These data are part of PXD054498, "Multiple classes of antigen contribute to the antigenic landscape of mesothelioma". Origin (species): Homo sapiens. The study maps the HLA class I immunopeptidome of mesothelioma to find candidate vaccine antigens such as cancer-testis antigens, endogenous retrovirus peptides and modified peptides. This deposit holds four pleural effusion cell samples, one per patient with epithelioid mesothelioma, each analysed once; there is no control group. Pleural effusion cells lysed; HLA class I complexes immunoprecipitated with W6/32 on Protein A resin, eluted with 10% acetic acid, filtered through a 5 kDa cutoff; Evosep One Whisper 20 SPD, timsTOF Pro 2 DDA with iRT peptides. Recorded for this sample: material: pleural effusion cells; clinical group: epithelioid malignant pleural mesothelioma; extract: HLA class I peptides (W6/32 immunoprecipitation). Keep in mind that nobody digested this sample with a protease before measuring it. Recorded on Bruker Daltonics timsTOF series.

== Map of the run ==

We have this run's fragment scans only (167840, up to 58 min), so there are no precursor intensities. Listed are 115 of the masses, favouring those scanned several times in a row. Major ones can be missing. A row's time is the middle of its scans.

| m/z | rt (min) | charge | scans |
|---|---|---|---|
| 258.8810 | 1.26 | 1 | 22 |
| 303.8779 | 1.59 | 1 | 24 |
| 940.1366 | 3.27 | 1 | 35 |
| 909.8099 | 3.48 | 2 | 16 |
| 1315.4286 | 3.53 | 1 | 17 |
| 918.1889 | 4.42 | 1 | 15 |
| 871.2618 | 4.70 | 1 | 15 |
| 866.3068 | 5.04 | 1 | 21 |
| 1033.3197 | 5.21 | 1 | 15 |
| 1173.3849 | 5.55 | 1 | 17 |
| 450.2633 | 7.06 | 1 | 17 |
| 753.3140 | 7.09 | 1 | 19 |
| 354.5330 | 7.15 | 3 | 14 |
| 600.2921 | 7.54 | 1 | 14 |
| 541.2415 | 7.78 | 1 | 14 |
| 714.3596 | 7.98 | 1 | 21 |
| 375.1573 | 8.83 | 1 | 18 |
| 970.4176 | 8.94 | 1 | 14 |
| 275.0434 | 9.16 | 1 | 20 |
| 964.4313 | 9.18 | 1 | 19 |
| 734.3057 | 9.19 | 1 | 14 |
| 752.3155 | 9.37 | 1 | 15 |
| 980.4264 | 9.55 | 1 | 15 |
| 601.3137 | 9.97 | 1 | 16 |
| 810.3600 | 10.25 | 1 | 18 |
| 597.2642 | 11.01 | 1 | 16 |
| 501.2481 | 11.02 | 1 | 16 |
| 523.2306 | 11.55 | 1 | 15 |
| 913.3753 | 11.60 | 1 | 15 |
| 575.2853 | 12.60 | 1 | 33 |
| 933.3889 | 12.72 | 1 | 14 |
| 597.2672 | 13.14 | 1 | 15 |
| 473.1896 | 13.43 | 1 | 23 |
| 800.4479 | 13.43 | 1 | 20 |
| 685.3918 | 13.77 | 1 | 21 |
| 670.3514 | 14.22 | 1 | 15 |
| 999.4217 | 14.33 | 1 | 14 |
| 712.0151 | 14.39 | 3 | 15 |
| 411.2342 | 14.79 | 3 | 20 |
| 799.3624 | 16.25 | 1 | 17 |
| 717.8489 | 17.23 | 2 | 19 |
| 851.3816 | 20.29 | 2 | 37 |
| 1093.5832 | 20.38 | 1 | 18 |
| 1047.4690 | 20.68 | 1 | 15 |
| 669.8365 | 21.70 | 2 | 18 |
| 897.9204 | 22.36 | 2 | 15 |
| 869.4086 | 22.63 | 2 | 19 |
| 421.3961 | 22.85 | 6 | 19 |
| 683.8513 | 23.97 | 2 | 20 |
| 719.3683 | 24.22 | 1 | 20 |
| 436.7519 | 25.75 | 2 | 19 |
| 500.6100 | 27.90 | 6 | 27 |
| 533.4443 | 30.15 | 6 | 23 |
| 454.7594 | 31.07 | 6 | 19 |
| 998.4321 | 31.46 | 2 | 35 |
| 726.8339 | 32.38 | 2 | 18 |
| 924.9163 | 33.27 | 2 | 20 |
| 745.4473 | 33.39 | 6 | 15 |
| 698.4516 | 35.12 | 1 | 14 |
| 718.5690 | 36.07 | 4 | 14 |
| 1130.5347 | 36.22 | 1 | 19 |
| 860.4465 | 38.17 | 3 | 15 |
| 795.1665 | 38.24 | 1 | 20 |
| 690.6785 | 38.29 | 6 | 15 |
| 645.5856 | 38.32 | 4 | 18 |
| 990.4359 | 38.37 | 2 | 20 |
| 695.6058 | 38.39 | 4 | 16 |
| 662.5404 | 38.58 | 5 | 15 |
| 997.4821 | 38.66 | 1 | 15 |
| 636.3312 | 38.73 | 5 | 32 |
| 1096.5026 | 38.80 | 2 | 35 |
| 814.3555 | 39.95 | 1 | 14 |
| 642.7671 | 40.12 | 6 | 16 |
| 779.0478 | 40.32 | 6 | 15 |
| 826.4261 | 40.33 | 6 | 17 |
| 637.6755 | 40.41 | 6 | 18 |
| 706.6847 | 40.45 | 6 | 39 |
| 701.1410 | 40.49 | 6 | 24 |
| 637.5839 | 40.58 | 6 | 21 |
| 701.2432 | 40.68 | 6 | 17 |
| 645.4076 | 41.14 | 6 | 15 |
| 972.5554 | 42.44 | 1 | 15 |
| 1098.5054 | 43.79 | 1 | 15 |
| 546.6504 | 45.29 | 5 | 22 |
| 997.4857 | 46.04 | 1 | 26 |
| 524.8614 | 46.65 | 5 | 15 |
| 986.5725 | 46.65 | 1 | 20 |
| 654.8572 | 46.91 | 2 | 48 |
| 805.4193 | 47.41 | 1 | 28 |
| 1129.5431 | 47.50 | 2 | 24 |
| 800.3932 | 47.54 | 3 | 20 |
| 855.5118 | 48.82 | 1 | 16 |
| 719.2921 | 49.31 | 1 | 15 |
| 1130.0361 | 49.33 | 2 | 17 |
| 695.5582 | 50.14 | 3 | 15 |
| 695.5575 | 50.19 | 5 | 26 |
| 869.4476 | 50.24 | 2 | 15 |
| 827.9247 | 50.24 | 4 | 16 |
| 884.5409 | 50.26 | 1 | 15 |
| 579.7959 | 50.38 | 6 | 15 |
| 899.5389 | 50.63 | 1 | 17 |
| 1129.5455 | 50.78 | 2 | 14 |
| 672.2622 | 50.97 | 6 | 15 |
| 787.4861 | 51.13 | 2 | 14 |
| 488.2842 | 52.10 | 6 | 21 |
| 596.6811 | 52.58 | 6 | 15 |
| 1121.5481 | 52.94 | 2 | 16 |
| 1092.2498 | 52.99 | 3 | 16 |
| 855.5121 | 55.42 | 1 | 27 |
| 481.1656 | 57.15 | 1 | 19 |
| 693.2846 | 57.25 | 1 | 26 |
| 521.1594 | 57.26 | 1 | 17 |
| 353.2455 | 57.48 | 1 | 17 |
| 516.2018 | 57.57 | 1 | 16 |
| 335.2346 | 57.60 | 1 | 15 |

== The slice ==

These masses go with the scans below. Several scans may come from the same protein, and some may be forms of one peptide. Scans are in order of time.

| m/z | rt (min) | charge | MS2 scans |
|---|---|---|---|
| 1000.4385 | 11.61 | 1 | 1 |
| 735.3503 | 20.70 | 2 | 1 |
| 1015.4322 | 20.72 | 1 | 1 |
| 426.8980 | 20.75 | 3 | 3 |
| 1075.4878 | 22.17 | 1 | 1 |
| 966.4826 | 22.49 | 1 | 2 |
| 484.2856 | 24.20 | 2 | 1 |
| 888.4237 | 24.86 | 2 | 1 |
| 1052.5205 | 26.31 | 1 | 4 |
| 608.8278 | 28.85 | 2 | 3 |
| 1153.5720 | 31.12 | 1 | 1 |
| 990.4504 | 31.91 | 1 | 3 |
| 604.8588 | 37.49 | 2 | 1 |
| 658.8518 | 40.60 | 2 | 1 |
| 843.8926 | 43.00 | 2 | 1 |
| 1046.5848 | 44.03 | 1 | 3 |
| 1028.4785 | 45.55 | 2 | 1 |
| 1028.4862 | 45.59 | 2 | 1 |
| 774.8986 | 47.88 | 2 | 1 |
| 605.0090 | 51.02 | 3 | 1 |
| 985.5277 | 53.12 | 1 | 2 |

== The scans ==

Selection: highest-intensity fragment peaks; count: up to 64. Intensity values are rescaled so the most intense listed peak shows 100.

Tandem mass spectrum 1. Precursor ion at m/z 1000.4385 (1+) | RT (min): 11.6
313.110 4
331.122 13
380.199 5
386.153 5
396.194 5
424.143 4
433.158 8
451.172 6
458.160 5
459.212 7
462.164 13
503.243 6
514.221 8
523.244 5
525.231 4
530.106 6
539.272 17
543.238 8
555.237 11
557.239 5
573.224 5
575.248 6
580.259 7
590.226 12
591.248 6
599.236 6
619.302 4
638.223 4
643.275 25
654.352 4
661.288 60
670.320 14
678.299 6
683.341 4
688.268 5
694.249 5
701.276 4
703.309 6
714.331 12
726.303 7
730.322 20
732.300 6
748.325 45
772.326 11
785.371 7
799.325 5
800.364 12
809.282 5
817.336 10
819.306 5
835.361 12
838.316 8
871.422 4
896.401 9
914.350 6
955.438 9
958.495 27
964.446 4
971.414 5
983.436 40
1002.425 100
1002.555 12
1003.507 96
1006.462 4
Peak labels: 539.272 = y5, 670.320 = y6, 331.122 = b3, 462.164 = b4, 661.288 = b6, 748.325 = b7, 835.361 = b8, 573.224 = b5-17, 643.275 = b6-18, 730.322 = b7-18, 817.336 = b8-18
Proposed peptides: {"SENMKASSF": 0.99}
Protein: H/ACA ribonucleoprotein complex subunit 1 (GAR1, Q9NY12)

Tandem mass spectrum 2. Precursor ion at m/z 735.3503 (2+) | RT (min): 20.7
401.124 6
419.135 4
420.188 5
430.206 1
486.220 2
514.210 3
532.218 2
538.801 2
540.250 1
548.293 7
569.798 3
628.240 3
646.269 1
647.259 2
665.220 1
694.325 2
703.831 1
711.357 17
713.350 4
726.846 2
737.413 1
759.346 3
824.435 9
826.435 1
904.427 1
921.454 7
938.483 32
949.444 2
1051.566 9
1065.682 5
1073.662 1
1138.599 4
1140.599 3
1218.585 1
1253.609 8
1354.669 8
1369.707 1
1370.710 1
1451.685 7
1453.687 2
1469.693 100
Peak labels: 420.188 = y3, 548.293 = y4, 711.357 = y5, 824.435 = y6, 938.483 = y7, 1051.566 = y8, 1138.599 = y9, 569.798 = y9^2, 1253.609 = y10, 1354.669 = y11, 419.135 = b4, 532.218 = b5, 646.269 = b6, 759.346 = b7, 694.325 = y5-17, 921.454 = y7-17, 401.124 = b4-18, 514.210 = b5-18, 628.240 = b6-18, 726.846 = precursor-17^2, 1469.693 = precursor
Proposed peptides: {"DTDSINLYKNMR": 0.99}
Protein: Exportin-1 (XPO1, O14980)

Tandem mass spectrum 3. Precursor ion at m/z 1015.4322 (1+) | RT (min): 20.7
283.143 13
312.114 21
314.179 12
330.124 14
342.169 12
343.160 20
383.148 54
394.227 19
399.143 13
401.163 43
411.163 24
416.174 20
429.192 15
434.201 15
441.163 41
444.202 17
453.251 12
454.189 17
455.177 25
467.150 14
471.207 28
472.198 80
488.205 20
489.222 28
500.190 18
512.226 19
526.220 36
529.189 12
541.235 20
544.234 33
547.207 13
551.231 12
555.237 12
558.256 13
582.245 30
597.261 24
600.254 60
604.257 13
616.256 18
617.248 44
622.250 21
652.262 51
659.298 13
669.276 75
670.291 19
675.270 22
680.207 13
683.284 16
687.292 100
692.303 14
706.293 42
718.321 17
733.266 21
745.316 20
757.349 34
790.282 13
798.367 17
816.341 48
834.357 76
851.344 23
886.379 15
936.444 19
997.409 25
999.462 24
Peak labels: 416.174 = y3, 544.234 = y4, 757.349 = y7, 886.379 = y8, 330.124 = b3, 401.163 = b4, 472.198 = b5, 600.254 = b6, 687.292 = b7, 834.357 = b8, 526.220 = y4-18, 597.261 = y5-18, 383.148 = b4-18, 454.189 = b5-18, 582.245 = b6-18, 669.276 = b7-18, 816.341 = b8-18, 444.202 = a5, 659.298 = a7, 997.409 = precursor-18, 342.169 = int. AAAQ, 343.160 = int. EAAA, 434.201 = int. AQSF, 670.291 = b7-18 iso1
Proposed peptides: {"EEAAAQSFY": 0.99}
Protein: Exportin-1 (XPO1, O14980)

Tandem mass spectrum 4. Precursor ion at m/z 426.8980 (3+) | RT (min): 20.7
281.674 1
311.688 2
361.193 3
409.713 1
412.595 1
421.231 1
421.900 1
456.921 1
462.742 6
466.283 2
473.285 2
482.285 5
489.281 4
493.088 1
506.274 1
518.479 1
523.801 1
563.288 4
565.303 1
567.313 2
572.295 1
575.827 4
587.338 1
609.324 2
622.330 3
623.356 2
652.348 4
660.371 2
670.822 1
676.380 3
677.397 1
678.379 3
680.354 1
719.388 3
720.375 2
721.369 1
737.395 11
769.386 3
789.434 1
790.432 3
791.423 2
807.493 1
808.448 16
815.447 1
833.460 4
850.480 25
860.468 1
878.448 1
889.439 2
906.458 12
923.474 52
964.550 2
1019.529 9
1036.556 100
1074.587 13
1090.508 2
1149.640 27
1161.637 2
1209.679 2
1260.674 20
Peak labels: 361.193 = y2, 652.348 = y4, 808.448 = y5, 923.474 = y6, 1036.556 = y7, 1149.640 = y8, 1074.587 = b8, 791.423 = y5-17, 1019.529 = y7-17, 609.324 = b5-18, 563.288 = int. DRYK
Proposed peptides: {"ELIDRYKRW": 0.99}
Protein: Serine/threonine-protein kinase 24 (STK24, Q9Y6E0) (or a close relative)

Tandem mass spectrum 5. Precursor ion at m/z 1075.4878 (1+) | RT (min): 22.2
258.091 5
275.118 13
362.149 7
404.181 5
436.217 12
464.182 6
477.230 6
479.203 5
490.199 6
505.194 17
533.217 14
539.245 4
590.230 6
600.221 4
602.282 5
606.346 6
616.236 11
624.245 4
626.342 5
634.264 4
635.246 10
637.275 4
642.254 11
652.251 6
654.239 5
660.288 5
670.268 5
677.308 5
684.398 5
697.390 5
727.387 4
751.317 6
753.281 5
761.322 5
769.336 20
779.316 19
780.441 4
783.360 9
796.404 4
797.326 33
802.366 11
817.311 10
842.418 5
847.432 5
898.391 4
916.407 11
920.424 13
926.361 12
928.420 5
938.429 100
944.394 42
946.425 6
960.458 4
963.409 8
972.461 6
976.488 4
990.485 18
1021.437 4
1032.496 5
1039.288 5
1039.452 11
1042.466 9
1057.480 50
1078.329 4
Peak labels: 938.429 = y8, 533.217 = b5, 634.264 = b6, 797.326 = b7, 944.394 = b8, 783.360 = y7-18, 920.424 = y8-18, 779.316 = b7-18, 769.336 = a7, 916.407 = a8, 1057.480 = precursor-18
Proposed peptides: {"HHSGNTYFL": 0.99}
Protein: Set1/Ash2 histone methyltransferase complex subunit ASH2 (ASH2L, Q9UBL3)

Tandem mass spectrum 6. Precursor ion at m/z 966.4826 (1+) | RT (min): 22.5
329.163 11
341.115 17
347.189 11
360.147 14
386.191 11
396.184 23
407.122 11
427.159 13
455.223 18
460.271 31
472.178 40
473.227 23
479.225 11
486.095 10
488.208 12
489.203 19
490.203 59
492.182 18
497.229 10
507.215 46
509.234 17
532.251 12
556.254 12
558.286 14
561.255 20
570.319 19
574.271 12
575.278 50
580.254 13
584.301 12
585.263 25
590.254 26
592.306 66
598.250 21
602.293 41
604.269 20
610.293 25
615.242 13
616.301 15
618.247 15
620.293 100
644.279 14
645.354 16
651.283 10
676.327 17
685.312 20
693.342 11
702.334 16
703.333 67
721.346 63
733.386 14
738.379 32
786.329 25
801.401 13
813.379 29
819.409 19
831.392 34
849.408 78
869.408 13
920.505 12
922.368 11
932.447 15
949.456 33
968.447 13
Peak labels: 347.189 = y3, 460.271 = y4, 645.354 = y6, 819.409 = y8, 507.215 = b5, 620.293 = b6, 721.346 = b7, 849.408 = b8, 570.319 = y5-18, 801.401 = y8-18, 489.203 = b5-18, 602.293 = b6-18, 703.333 = b7-18, 831.392 = b8-18, 479.225 = a5, 592.306 = a6, 693.342 = a7, 949.456 = precursor-17, 360.147 = int. SSGQ
Proposed peptides: {"FSSGQITQV": 0.99}
Protein: Exportin-1 (XPO1, O14980)

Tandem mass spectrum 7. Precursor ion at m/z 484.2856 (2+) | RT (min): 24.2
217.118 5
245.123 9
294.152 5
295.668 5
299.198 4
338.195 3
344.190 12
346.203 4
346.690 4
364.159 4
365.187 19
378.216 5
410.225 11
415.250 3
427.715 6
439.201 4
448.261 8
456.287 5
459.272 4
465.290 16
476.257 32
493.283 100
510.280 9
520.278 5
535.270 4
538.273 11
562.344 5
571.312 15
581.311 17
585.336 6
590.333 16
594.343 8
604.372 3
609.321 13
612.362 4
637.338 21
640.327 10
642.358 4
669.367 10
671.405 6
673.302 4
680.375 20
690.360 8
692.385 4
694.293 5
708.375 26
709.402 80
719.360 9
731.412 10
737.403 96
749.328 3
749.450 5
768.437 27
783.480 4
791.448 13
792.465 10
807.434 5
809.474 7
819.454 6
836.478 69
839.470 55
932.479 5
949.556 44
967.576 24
Peak labels: 612.362 = y5, 669.367 = y6, 768.437 = y7, 839.470 = y8, 299.198 = b3, 493.283 = b5, 590.333 = b6, 295.668 = b6^2, 737.403 = b7, 836.478 = b8, 476.257 = b5-17, 819.454 = b8-17, 410.225 = b8-17^2, 465.290 = a5, 562.344 = a6, 709.402 = a7, 967.576 = precursor, 245.123 = int. PF, 294.152 = int. VGH, 344.190 = int. PFV, 365.187 = int. AVGH, 439.201 = int. GHPF
Proposed peptides: {"KAVGHPFVI": 0.99}
Protein: Exportin-1 (XPO1, O14980)

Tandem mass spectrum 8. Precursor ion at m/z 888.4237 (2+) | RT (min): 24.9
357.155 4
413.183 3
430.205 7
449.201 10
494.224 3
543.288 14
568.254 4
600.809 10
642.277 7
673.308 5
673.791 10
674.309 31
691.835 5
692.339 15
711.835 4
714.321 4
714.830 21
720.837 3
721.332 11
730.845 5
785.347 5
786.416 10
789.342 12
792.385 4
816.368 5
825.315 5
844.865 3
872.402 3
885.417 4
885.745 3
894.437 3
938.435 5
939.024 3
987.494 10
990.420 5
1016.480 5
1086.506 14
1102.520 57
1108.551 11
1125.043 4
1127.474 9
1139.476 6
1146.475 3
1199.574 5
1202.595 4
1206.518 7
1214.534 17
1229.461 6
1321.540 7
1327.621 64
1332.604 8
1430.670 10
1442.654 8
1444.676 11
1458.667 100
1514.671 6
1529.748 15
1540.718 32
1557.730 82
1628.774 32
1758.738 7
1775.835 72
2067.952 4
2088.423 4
Peak labels: 449.201 = y4, 674.309 = y6, 789.342 = y7, 990.420 = y9, 1332.604 = y12, 543.288 = b5, 786.416 = b7, 987.494 = b9, 1102.520 = b10, 1199.574 = b11, 1327.621 = b12, 1458.667 = b13, 1557.730 = b14, 1628.774 = b15, 720.837 = b13-18^2, 721.332 = b13-17^2, 1540.718 = b14-17, 1430.670 = a13, 1529.748 = a14, 1775.835 = precursor, 357.155 = int. PQM, 430.205 = int. SGWV
Proposed peptides: {"ISGWVSRSNDPQMVAE": 0.99}
Protein: Exportin-1 (XPO1, O14980)

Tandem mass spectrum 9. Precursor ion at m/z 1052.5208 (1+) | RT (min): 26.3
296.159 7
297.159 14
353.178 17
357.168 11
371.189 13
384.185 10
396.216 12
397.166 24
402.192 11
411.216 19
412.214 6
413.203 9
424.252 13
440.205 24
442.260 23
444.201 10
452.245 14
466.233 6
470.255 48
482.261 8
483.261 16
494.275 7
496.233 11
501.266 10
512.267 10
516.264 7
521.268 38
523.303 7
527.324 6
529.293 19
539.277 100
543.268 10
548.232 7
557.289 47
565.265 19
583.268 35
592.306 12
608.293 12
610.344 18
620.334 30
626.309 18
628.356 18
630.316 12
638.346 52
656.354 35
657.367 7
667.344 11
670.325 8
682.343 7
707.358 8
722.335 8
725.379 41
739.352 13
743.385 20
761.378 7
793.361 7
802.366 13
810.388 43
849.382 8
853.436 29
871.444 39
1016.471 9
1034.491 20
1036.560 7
Peak labels: 397.166 = y3, 496.233 = y4, 583.268 = y5, 682.343 = y6, 739.352 = y7, 810.388 = y8, 371.189 = b4, 470.255 = b5, 557.289 = b6, 656.354 = b7, 743.385 = b8, 871.444 = b9, 565.265 = y5-18, 722.335 = y7-17, 793.361 = y8-17, 452.245 = b5-18, 539.277 = b6-18, 638.346 = b7-18, 725.379 = b8-18, 853.436 = b9-18, 442.260 = a5, 529.293 = a6, 628.356 = a7, 1034.491 = precursor-18, 402.192 = int. SVSQ, 657.367 = b7 iso1
Proposed peptides: {"EIAGVSVSQY": 0.99}
Protein: Exportin-1 (XPO1, O14980)

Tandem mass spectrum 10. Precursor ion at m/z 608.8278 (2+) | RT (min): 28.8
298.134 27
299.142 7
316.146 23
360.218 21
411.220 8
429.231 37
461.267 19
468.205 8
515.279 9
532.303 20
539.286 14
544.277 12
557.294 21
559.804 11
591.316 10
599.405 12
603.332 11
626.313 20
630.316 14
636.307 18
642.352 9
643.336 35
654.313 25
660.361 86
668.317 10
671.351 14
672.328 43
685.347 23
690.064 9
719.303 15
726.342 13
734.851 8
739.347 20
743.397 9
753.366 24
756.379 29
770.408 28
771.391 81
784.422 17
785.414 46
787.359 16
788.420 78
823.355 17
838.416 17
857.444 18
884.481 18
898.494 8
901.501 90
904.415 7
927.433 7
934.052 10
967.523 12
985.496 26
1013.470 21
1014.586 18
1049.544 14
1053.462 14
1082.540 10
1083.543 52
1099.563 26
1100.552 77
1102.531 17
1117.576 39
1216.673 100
Peak labels: 360.218 = y3, 461.267 = y4, 532.303 = y5, 660.361 = y6, 788.420 = y7, 901.501 = y8, 1014.586 = y9, 316.146 = b3, 429.231 = b4, 557.294 = b5, 685.347 = b6, 756.379 = b7, 1099.563 = b10, 515.279 = y5-17, 642.352 = y6-18, 643.336 = y6-17, 770.408 = y7-18, 771.391 = y7-17, 884.481 = y8-17, 298.134 = b3-18, 411.220 = b4-18, 539.286 = b5-18, 668.317 = b6-17, 739.347 = b7-17, 967.523 = b9-18, 1082.540 = b10-17, 299.142 = b3-18 iso1
Proposed peptides: {"DSIIQQATKNV": 0.99}
Protein: Exportin-1 (XPO1, O14980)

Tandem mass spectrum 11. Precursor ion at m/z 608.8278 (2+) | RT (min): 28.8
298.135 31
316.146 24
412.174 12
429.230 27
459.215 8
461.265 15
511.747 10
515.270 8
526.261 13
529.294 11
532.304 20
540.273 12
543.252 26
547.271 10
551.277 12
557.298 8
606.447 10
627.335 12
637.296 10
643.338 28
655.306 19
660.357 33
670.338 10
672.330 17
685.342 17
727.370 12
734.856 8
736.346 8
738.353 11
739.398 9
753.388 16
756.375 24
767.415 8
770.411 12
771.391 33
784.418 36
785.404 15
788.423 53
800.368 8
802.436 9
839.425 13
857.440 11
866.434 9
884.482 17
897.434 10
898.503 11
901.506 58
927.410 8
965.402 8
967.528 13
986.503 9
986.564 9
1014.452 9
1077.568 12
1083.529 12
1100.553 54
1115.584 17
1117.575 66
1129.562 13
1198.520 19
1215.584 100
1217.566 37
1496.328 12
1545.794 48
Same precursor as scan 10 and at about the same time. Shared peaks include that scan's b5, b6, b7, y4, y5, y6, y7 and y8.
Peak labels: 461.265 = y4, 532.304 = y5, 660.357 = y6, 788.423 = y7, 901.506 = y8, 316.146 = b3, 429.230 = b4, 557.298 = b5, 685.342 = b6, 756.375 = b7, 857.440 = b8, 515.270 = y5-17, 643.338 = y6-17, 770.411 = y7-18, 771.391 = y7-17, 884.482 = y8-17, 298.135 = b3-18, 540.273 = b5-17, 738.353 = b7-18, 839.425 = b8-18, 967.528 = b9-18, 529.294 = a5
Proposed peptides: {"DSIIQQATKNV": 0.99}
Protein: Exportin-1 (XPO1, O14980)

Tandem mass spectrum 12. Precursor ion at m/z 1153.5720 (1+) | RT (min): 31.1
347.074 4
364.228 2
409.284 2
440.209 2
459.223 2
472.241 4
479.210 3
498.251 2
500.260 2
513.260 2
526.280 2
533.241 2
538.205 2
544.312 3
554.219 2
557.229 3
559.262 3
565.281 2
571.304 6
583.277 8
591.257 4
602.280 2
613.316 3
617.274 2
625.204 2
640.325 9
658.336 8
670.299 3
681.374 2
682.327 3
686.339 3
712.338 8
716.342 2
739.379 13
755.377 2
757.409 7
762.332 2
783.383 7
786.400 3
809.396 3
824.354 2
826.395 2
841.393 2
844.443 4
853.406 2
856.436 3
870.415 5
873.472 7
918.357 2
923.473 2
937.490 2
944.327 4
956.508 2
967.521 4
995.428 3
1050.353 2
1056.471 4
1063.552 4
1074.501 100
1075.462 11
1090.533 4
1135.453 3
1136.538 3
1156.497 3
Against scan 9, the neutral mass is about 101.05 Da heavier. The peaks in common include scan 9's y5 and y6. Shifted by that mass: scan 9's b4 to 472.241 (b5 here), b5 to 571.304 (b6 here), b6 to 658.336 (b7 here), b7 to 757.409 (b8 here), b8 to 844.443 (b9 here).
Peak labels: 583.277 = y5, 682.327 = y6, 739.379 = y7, 923.473 = y9, 472.241 = b5, 571.304 = b6, 658.336 = b7, 757.409 = b8, 844.443 = b9, 565.281 = y5-18, 640.325 = b7-18, 1136.538 = precursor-17
Proposed peptides: {"TEIAGVSVSQY": 0.99}
Protein: Exportin-1 (XPO1, O14980)

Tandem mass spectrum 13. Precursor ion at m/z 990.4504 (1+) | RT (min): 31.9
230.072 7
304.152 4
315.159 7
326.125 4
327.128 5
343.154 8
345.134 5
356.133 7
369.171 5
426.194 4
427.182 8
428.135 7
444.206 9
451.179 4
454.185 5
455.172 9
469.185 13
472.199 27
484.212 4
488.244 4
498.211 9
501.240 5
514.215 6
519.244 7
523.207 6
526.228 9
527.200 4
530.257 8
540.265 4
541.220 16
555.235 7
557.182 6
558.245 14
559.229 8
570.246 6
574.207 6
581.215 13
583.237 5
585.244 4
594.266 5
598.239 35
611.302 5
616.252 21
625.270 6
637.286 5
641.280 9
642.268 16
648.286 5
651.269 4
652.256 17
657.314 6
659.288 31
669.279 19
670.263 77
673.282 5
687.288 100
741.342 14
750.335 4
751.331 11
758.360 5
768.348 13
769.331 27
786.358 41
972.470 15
Peak labels: 304.152 = y2, 519.244 = y5, 648.286 = y6, 230.072 = b2, 343.154 = b3, 472.199 = b4, 559.229 = b5, 616.252 = b6, 687.288 = b7, 786.358 = b8, 501.240 = y5-18, 454.185 = b4-18, 455.172 = b4-17, 541.220 = b5-18, 598.239 = b6-18, 669.279 = b7-18, 670.263 = b7-17, 768.348 = b8-18, 769.331 = b8-17, 315.159 = a3, 444.206 = a4, 659.288 = a7, 758.360 = a8, 345.134 = int. ESGA
Proposed peptides: {"DNIESGAVW": 0.99}
Protein: AT-rich interactive domain-containing protein 4B (ARID4B, Q4LE39)

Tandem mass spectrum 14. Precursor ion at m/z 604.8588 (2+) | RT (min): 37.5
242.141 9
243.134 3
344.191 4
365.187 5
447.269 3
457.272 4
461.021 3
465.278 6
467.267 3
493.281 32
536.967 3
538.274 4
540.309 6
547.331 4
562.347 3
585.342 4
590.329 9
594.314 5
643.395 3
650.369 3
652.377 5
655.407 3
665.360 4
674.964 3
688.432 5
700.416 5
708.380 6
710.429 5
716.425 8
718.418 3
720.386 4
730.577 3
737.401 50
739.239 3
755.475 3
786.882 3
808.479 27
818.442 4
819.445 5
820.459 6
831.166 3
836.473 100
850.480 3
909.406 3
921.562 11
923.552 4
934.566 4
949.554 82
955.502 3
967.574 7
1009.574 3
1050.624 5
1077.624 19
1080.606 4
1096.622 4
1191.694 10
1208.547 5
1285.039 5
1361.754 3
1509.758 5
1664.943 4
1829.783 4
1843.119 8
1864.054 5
Relative to scan 7, this peptide measures about 241.15 Da heavier. Recurring here: scan 7's b5, b6, b7 and b8. Moved by the same mass: that scan's y7 to 1009.574 (y9 here), y8 to 1080.606 (y10 here).
Peak labels: 716.425 = y6, 1009.574 = y9, 1080.606 = y10, 493.281 = b5, 590.329 = b6, 737.401 = b7, 836.473 = b8, 949.554 = b9, 1077.624 = b10, 243.134 = y2-17, 720.386 = b7-17, 818.442 = b8-18, 819.445 = b8-17, 562.347 = a6, 808.479 = a8, 921.562 = a9, 344.191 = int. PFV, 365.187 = int. AVGH, 457.272 = int. PFVI
Proposed peptides: {"KAVGHPFVIQL": 0.99}
Protein: Exportin-1 (XPO1, O14980)

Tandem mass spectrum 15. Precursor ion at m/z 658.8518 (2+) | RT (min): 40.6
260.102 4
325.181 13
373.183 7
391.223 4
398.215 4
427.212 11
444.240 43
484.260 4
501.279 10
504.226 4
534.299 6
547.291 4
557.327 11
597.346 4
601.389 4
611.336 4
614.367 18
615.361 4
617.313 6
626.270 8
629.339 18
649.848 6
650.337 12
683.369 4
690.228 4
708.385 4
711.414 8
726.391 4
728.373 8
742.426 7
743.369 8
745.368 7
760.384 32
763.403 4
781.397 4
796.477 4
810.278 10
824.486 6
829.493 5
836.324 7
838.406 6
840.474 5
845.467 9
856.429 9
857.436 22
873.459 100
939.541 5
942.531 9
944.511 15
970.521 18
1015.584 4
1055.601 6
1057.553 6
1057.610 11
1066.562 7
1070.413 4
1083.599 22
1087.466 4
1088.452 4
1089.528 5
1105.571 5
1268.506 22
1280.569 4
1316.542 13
Peak labels: 444.240 = y4, 557.327 = y5, 944.511 = y8, 1057.610 = y9, 260.102 = b2, 373.183 = b3, 501.279 = b4, 629.339 = b5, 760.384 = b6, 873.459 = b7, 970.521 = b8, 1083.599 = b9, 427.212 = y4-17, 484.260 = b4-17, 611.336 = b5-18, 743.369 = b6-17, 856.429 = b7-17, 1066.562 = b9-17, 845.467 = a7, 1055.601 = a9, 649.848 = precursor-18^2, 650.337 = precursor-17^2, 325.181 = int. PLN
Proposed peptides: {"MQLKQMLPLNT": 0.99}
Protein: Exportin-1 (XPO1, O14980)

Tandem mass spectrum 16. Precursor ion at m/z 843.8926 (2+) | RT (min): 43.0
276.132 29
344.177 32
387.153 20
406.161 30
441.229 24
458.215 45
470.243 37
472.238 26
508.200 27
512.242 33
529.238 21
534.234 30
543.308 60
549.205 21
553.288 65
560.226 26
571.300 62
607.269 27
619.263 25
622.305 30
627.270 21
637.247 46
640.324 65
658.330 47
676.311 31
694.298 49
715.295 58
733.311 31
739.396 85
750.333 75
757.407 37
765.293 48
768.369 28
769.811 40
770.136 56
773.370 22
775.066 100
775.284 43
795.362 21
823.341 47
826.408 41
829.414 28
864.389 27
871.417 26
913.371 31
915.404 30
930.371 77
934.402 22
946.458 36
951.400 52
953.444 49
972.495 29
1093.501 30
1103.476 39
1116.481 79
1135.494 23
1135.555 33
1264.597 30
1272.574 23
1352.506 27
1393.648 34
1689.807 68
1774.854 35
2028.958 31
Relative to scan 12, the neutral mass is about 533.21 Da heavier. Recurring here: scan 12's b5, b6, b7 and b8. Moved by the same mass: scan 12's y5 to 1116.481 (y9 here), y7 to 1272.574 (y11 here).
Peak labels: 715.295 = y5, 930.371 = y7, 1116.481 = y9, 1272.574 = y11, 344.177 = b3, 472.238 = b5, 571.300 = b6, 658.330 = b7, 757.407 = b8, 972.495 = b10, 1135.555 = b11, 1264.597 = b12, 1393.648 = b13, 276.132 = y2-18, 406.161 = y3-17, 913.371 = y7-17, 553.288 = b6-18, 640.324 = b7-18, 739.396 = b8-18, 826.408 = b9-18, 543.308 = a6, 387.153 = int. EEQ, 508.200 = int. SQYE
Proposed peptides: {"TEIAGVSVSQYEEQF": 0.99}
Protein: Exportin-1 (XPO1, O14980)

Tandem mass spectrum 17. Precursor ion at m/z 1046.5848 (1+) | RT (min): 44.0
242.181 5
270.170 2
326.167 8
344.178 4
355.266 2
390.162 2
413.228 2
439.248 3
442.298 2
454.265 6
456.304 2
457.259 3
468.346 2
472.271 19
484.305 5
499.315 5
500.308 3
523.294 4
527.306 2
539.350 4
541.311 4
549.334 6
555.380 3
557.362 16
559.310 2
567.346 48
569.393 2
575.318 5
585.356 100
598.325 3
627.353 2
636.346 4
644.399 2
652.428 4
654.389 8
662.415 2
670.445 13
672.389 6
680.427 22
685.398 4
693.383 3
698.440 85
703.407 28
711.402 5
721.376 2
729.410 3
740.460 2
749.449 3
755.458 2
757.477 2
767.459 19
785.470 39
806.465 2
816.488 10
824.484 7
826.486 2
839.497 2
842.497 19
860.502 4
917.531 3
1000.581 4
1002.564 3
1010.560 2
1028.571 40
Peak labels: 575.318 = y5, 703.407 = y6, 816.488 = y7, 917.531 = y8, 344.178 = b3, 472.271 = b4, 585.356 = b5, 698.440 = b6, 785.470 = b7, 842.497 = b8, 685.398 = y6-18, 454.265 = b4-18, 567.346 = b5-18, 680.427 = b6-18, 767.459 = b7-18, 824.484 = b8-18, 557.362 = a5, 670.445 = a6, 757.477 = a7, 1028.571 = precursor-18, 242.181 = int. LK, 355.266 = int. LKL, 442.298 = int. KLIS, 468.346 = int. LKLI
Proposed peptides: {"ETLKLISGW": 0.99}
Protein: Exportin-1 (XPO1, O14980)

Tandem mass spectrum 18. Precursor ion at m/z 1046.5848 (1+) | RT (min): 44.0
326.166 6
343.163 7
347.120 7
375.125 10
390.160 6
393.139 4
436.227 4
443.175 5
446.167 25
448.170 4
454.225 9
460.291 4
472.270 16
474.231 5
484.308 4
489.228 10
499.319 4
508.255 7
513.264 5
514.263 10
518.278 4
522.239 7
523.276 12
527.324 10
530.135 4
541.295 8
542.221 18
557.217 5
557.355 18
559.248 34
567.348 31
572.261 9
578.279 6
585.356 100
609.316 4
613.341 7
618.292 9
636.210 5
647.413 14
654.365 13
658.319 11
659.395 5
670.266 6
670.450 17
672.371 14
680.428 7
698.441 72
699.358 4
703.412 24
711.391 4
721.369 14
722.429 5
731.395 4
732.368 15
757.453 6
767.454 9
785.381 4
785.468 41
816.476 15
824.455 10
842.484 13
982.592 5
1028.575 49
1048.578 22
The same precursor as scan 17 and at about the same time. Recurring here: scan 17's b4, b5, b6, b7, b8, y6 and y7.
Peak labels: 703.412 = y6, 816.476 = y7, 472.270 = b4, 585.356 = b5, 698.441 = b6, 785.468 = b7, 842.484 = b8, 567.348 = b5-18, 680.428 = b6-18, 767.454 = b7-18, 824.455 = b8-18, 557.355 = a5, 670.450 = a6, 1028.575 = precursor-18
Proposed peptides: {"ETLKLISGW": 0.99}
Protein: Exportin-1 (XPO1, O14980)

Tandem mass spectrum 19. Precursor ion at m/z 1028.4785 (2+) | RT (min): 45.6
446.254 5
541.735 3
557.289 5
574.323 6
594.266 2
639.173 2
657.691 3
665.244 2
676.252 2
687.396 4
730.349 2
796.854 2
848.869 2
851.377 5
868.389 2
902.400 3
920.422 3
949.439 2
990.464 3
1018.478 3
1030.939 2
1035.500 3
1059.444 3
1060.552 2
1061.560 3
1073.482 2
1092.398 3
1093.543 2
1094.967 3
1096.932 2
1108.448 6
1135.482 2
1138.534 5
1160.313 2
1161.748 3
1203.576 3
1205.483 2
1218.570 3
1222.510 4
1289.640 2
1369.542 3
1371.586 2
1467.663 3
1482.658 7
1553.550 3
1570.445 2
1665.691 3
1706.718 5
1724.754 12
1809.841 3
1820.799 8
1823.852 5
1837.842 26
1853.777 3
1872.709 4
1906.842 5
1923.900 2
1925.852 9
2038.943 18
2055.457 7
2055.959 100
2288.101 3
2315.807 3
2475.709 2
Peak labels: 446.254 = y4, 574.323 = y5, 687.396 = y6, 851.377 = b8, 1108.448 = b10, 1222.510 = b11, 1369.542 = b12, 1482.658 = b13, 1724.754 = b15, 1837.842 = b16, 557.289 = y5-17, 902.400 = y16-18^2, 1205.483 = b11-17, 796.854 = b14-18^2, 1706.718 = b15-18, 1820.799 = b16-17, 1906.842 = b17-18, 1809.841 = a16, 2055.959 = precursor
Proposed peptides: {"AYSNGKDDEQNFIQNLSL": 0.90}
Protein: Exportin-1 (XPO1, O14980)

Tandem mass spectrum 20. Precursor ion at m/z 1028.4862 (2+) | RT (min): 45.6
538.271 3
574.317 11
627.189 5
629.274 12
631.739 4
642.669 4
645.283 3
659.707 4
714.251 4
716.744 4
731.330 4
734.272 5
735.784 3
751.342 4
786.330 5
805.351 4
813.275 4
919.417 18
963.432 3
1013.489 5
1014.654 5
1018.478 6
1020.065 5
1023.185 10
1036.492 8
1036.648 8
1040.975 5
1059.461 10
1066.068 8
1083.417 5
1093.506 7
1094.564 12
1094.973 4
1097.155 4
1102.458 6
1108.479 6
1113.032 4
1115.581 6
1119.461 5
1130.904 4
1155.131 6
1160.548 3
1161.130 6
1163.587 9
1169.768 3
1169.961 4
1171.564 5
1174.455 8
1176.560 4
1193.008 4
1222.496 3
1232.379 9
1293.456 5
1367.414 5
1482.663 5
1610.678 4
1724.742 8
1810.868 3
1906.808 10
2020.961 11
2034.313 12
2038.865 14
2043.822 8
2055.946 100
The same precursor as scan 19 and at about the same time. Recurring here: that scan's b11, b13, b15 and y5.
Peak labels: 574.317 = y5, 1222.496 = b11, 1482.663 = b13, 1610.678 = b14, 1724.742 = b15, 919.417 = b16^2, 1906.808 = b17-18, 2055.946 = precursor
Proposed peptides: {"AYSNGKDDEQNFIQNLSL": 0.90}
Protein: Exportin-1 (XPO1, O14980)

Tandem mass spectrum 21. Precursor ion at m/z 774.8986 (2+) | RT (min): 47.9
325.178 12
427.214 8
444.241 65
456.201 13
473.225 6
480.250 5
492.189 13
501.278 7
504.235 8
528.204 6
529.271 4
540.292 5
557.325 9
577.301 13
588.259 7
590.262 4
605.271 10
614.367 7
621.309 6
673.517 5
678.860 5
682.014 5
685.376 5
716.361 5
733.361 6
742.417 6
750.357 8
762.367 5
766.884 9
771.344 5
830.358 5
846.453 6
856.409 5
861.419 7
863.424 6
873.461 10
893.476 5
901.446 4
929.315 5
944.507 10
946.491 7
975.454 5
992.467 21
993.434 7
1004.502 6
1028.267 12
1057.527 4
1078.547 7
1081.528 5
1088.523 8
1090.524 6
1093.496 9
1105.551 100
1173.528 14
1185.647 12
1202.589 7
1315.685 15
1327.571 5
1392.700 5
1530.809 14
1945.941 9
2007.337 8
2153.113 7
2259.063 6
Against scan 15, this peptide measures about 232.09 Da heavier. Shared peaks include that scan's y4, y5 and y8. Moved by the same mass: that scan's b2 to 492.189 (b4 here), b3 to 605.271 (b5 here), b4 to 733.361 (b6 here), b5 to 861.419 (b7 here), b6 to 992.467 (b8 here).
Peak labels: 444.241 = y4, 557.325 = y5, 944.507 = y8, 1185.647 = y10, 492.189 = b4, 605.271 = b5, 733.361 = b6, 861.419 = b7, 992.467 = b8, 1105.551 = b9, 1202.589 = b10, 1315.685 = b11, 427.214 = y4-17, 540.292 = y5-17, 588.259 = b5-17, 975.454 = b8-17, 1088.523 = b9-17, 325.178 = int. PLN, 501.278 = int. MQLK
Proposed peptides: {"TMMQLKQMLPLNT": 0.99}
Protein: Exportin-1 (XPO1, O14980)

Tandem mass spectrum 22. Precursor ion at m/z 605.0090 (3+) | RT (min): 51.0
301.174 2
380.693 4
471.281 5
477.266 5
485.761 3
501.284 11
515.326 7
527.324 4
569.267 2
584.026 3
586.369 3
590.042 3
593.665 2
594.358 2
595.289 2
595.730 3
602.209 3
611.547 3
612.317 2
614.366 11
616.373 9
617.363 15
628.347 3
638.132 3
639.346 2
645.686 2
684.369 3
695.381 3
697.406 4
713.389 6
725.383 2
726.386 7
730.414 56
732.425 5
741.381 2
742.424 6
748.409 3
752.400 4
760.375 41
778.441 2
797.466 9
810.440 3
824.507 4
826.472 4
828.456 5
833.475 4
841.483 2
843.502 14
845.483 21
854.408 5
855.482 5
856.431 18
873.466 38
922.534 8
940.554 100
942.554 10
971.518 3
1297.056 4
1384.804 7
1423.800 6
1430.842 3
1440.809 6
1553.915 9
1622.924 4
Against scan 15, the neutral mass is about 496.32 Da heavier. Recurring here: that scan's b4, b6 and b7. Shifted by that mass: that scan's y4 to 940.554 (y8 here), y8 to 1440.809 (y12 here), y9 to 1553.915 (y13 here).
Peak labels: 515.326 = y4, 616.373 = y5, 730.414 = y6, 843.502 = y7, 940.554 = y8, 527.324 = y9^2, 1440.809 = y12, 1553.915 = y13, 501.284 = b4, 760.375 = b6, 380.693 = b6^2, 873.466 = b7, 485.761 = b8^2, 713.389 = y6-17, 826.472 = y7-17, 922.534 = y8-18, 1423.800 = y12-17, 612.317 = b5-17, 856.431 = b7-17
Proposed peptides: {"MQLKQMLPLNTNIRL": 0.99}
Protein: Exportin-1 (XPO1, O14980)

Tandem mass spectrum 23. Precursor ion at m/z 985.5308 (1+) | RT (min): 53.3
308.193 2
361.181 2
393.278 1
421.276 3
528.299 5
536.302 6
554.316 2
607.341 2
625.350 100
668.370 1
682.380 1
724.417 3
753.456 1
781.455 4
Peak labels: 528.299 = y5, 625.350 = y6, 724.417 = y7, 361.181 = b3, 668.370 = b6, 781.455 = b7, 607.341 = y6-18, 753.456 = a7, 308.193 = int. PPL, 421.276 = int. PPLL, 536.302 = int. PPLLD
Proposed peptides: {"NFVPPLLDA": 0.95}
Protein: Exportin-1 (XPO1, O14980)

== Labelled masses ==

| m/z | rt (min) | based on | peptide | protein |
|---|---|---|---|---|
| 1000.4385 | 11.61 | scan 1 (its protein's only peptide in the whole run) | SENMKASSF | GAR1 (rests on one peptide) |
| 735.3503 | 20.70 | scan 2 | DTDSINLYKNMR | XPO1 |
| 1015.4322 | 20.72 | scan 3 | EEAAAQSFY | XPO1 |
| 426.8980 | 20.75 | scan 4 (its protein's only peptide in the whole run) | ELIDRYKRW | STK24 (or a close relative) (rests on one peptide) |
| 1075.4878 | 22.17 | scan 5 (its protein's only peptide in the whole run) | HHSGNTYFL | ASH2L (rests on one peptide) |
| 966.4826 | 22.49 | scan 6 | FSSGQITQV | XPO1 |
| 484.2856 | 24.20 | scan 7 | KAVGHPFVI | XPO1 |
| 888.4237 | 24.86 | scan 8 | ISGWVSRSNDPQMVAE | XPO1 |
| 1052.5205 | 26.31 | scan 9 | EIAGVSVSQY | XPO1 |
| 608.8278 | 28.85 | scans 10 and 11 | DSIIQQATKNV | XPO1 |
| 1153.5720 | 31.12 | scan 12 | TEIAGVSVSQY | XPO1 |
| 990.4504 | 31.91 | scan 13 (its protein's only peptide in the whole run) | DNIESGAVW | ARID4B (rests on one peptide) |
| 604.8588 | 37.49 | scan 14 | KAVGHPFVIQL | XPO1 |
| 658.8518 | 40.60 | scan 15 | MQLKQMLPLNT | XPO1 |
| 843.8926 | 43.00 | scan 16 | TEIAGVSVSQYEEQF | XPO1 |
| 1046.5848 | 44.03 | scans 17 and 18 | ETLKLISGW | XPO1 |
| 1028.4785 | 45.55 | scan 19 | AYSNGKDDEQNFIQNLSL | XPO1 |
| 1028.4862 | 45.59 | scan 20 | AYSNGKDDEQNFIQNLSL | XPO1 |
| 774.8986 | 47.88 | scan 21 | TMMQLKQMLPLNT | XPO1 |
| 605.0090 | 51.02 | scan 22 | MQLKQMLPLNTNIRL | XPO1 |
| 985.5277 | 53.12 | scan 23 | NFVPPLLDA | XPO1 |

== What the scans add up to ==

- Scans 2, 3, 6, 7, 8, 9, 10, 11, 12, 14, 15, 16, 17, 18, 19, 20, 21, 22 and 23: 16 peptides of Exportin-1 (XPO1, O14980). These scans cover residues 181-189, 269-283, 290-324, 447-458, 666-676, 700-710, 754-783 and 907-915 of its 1071 residues.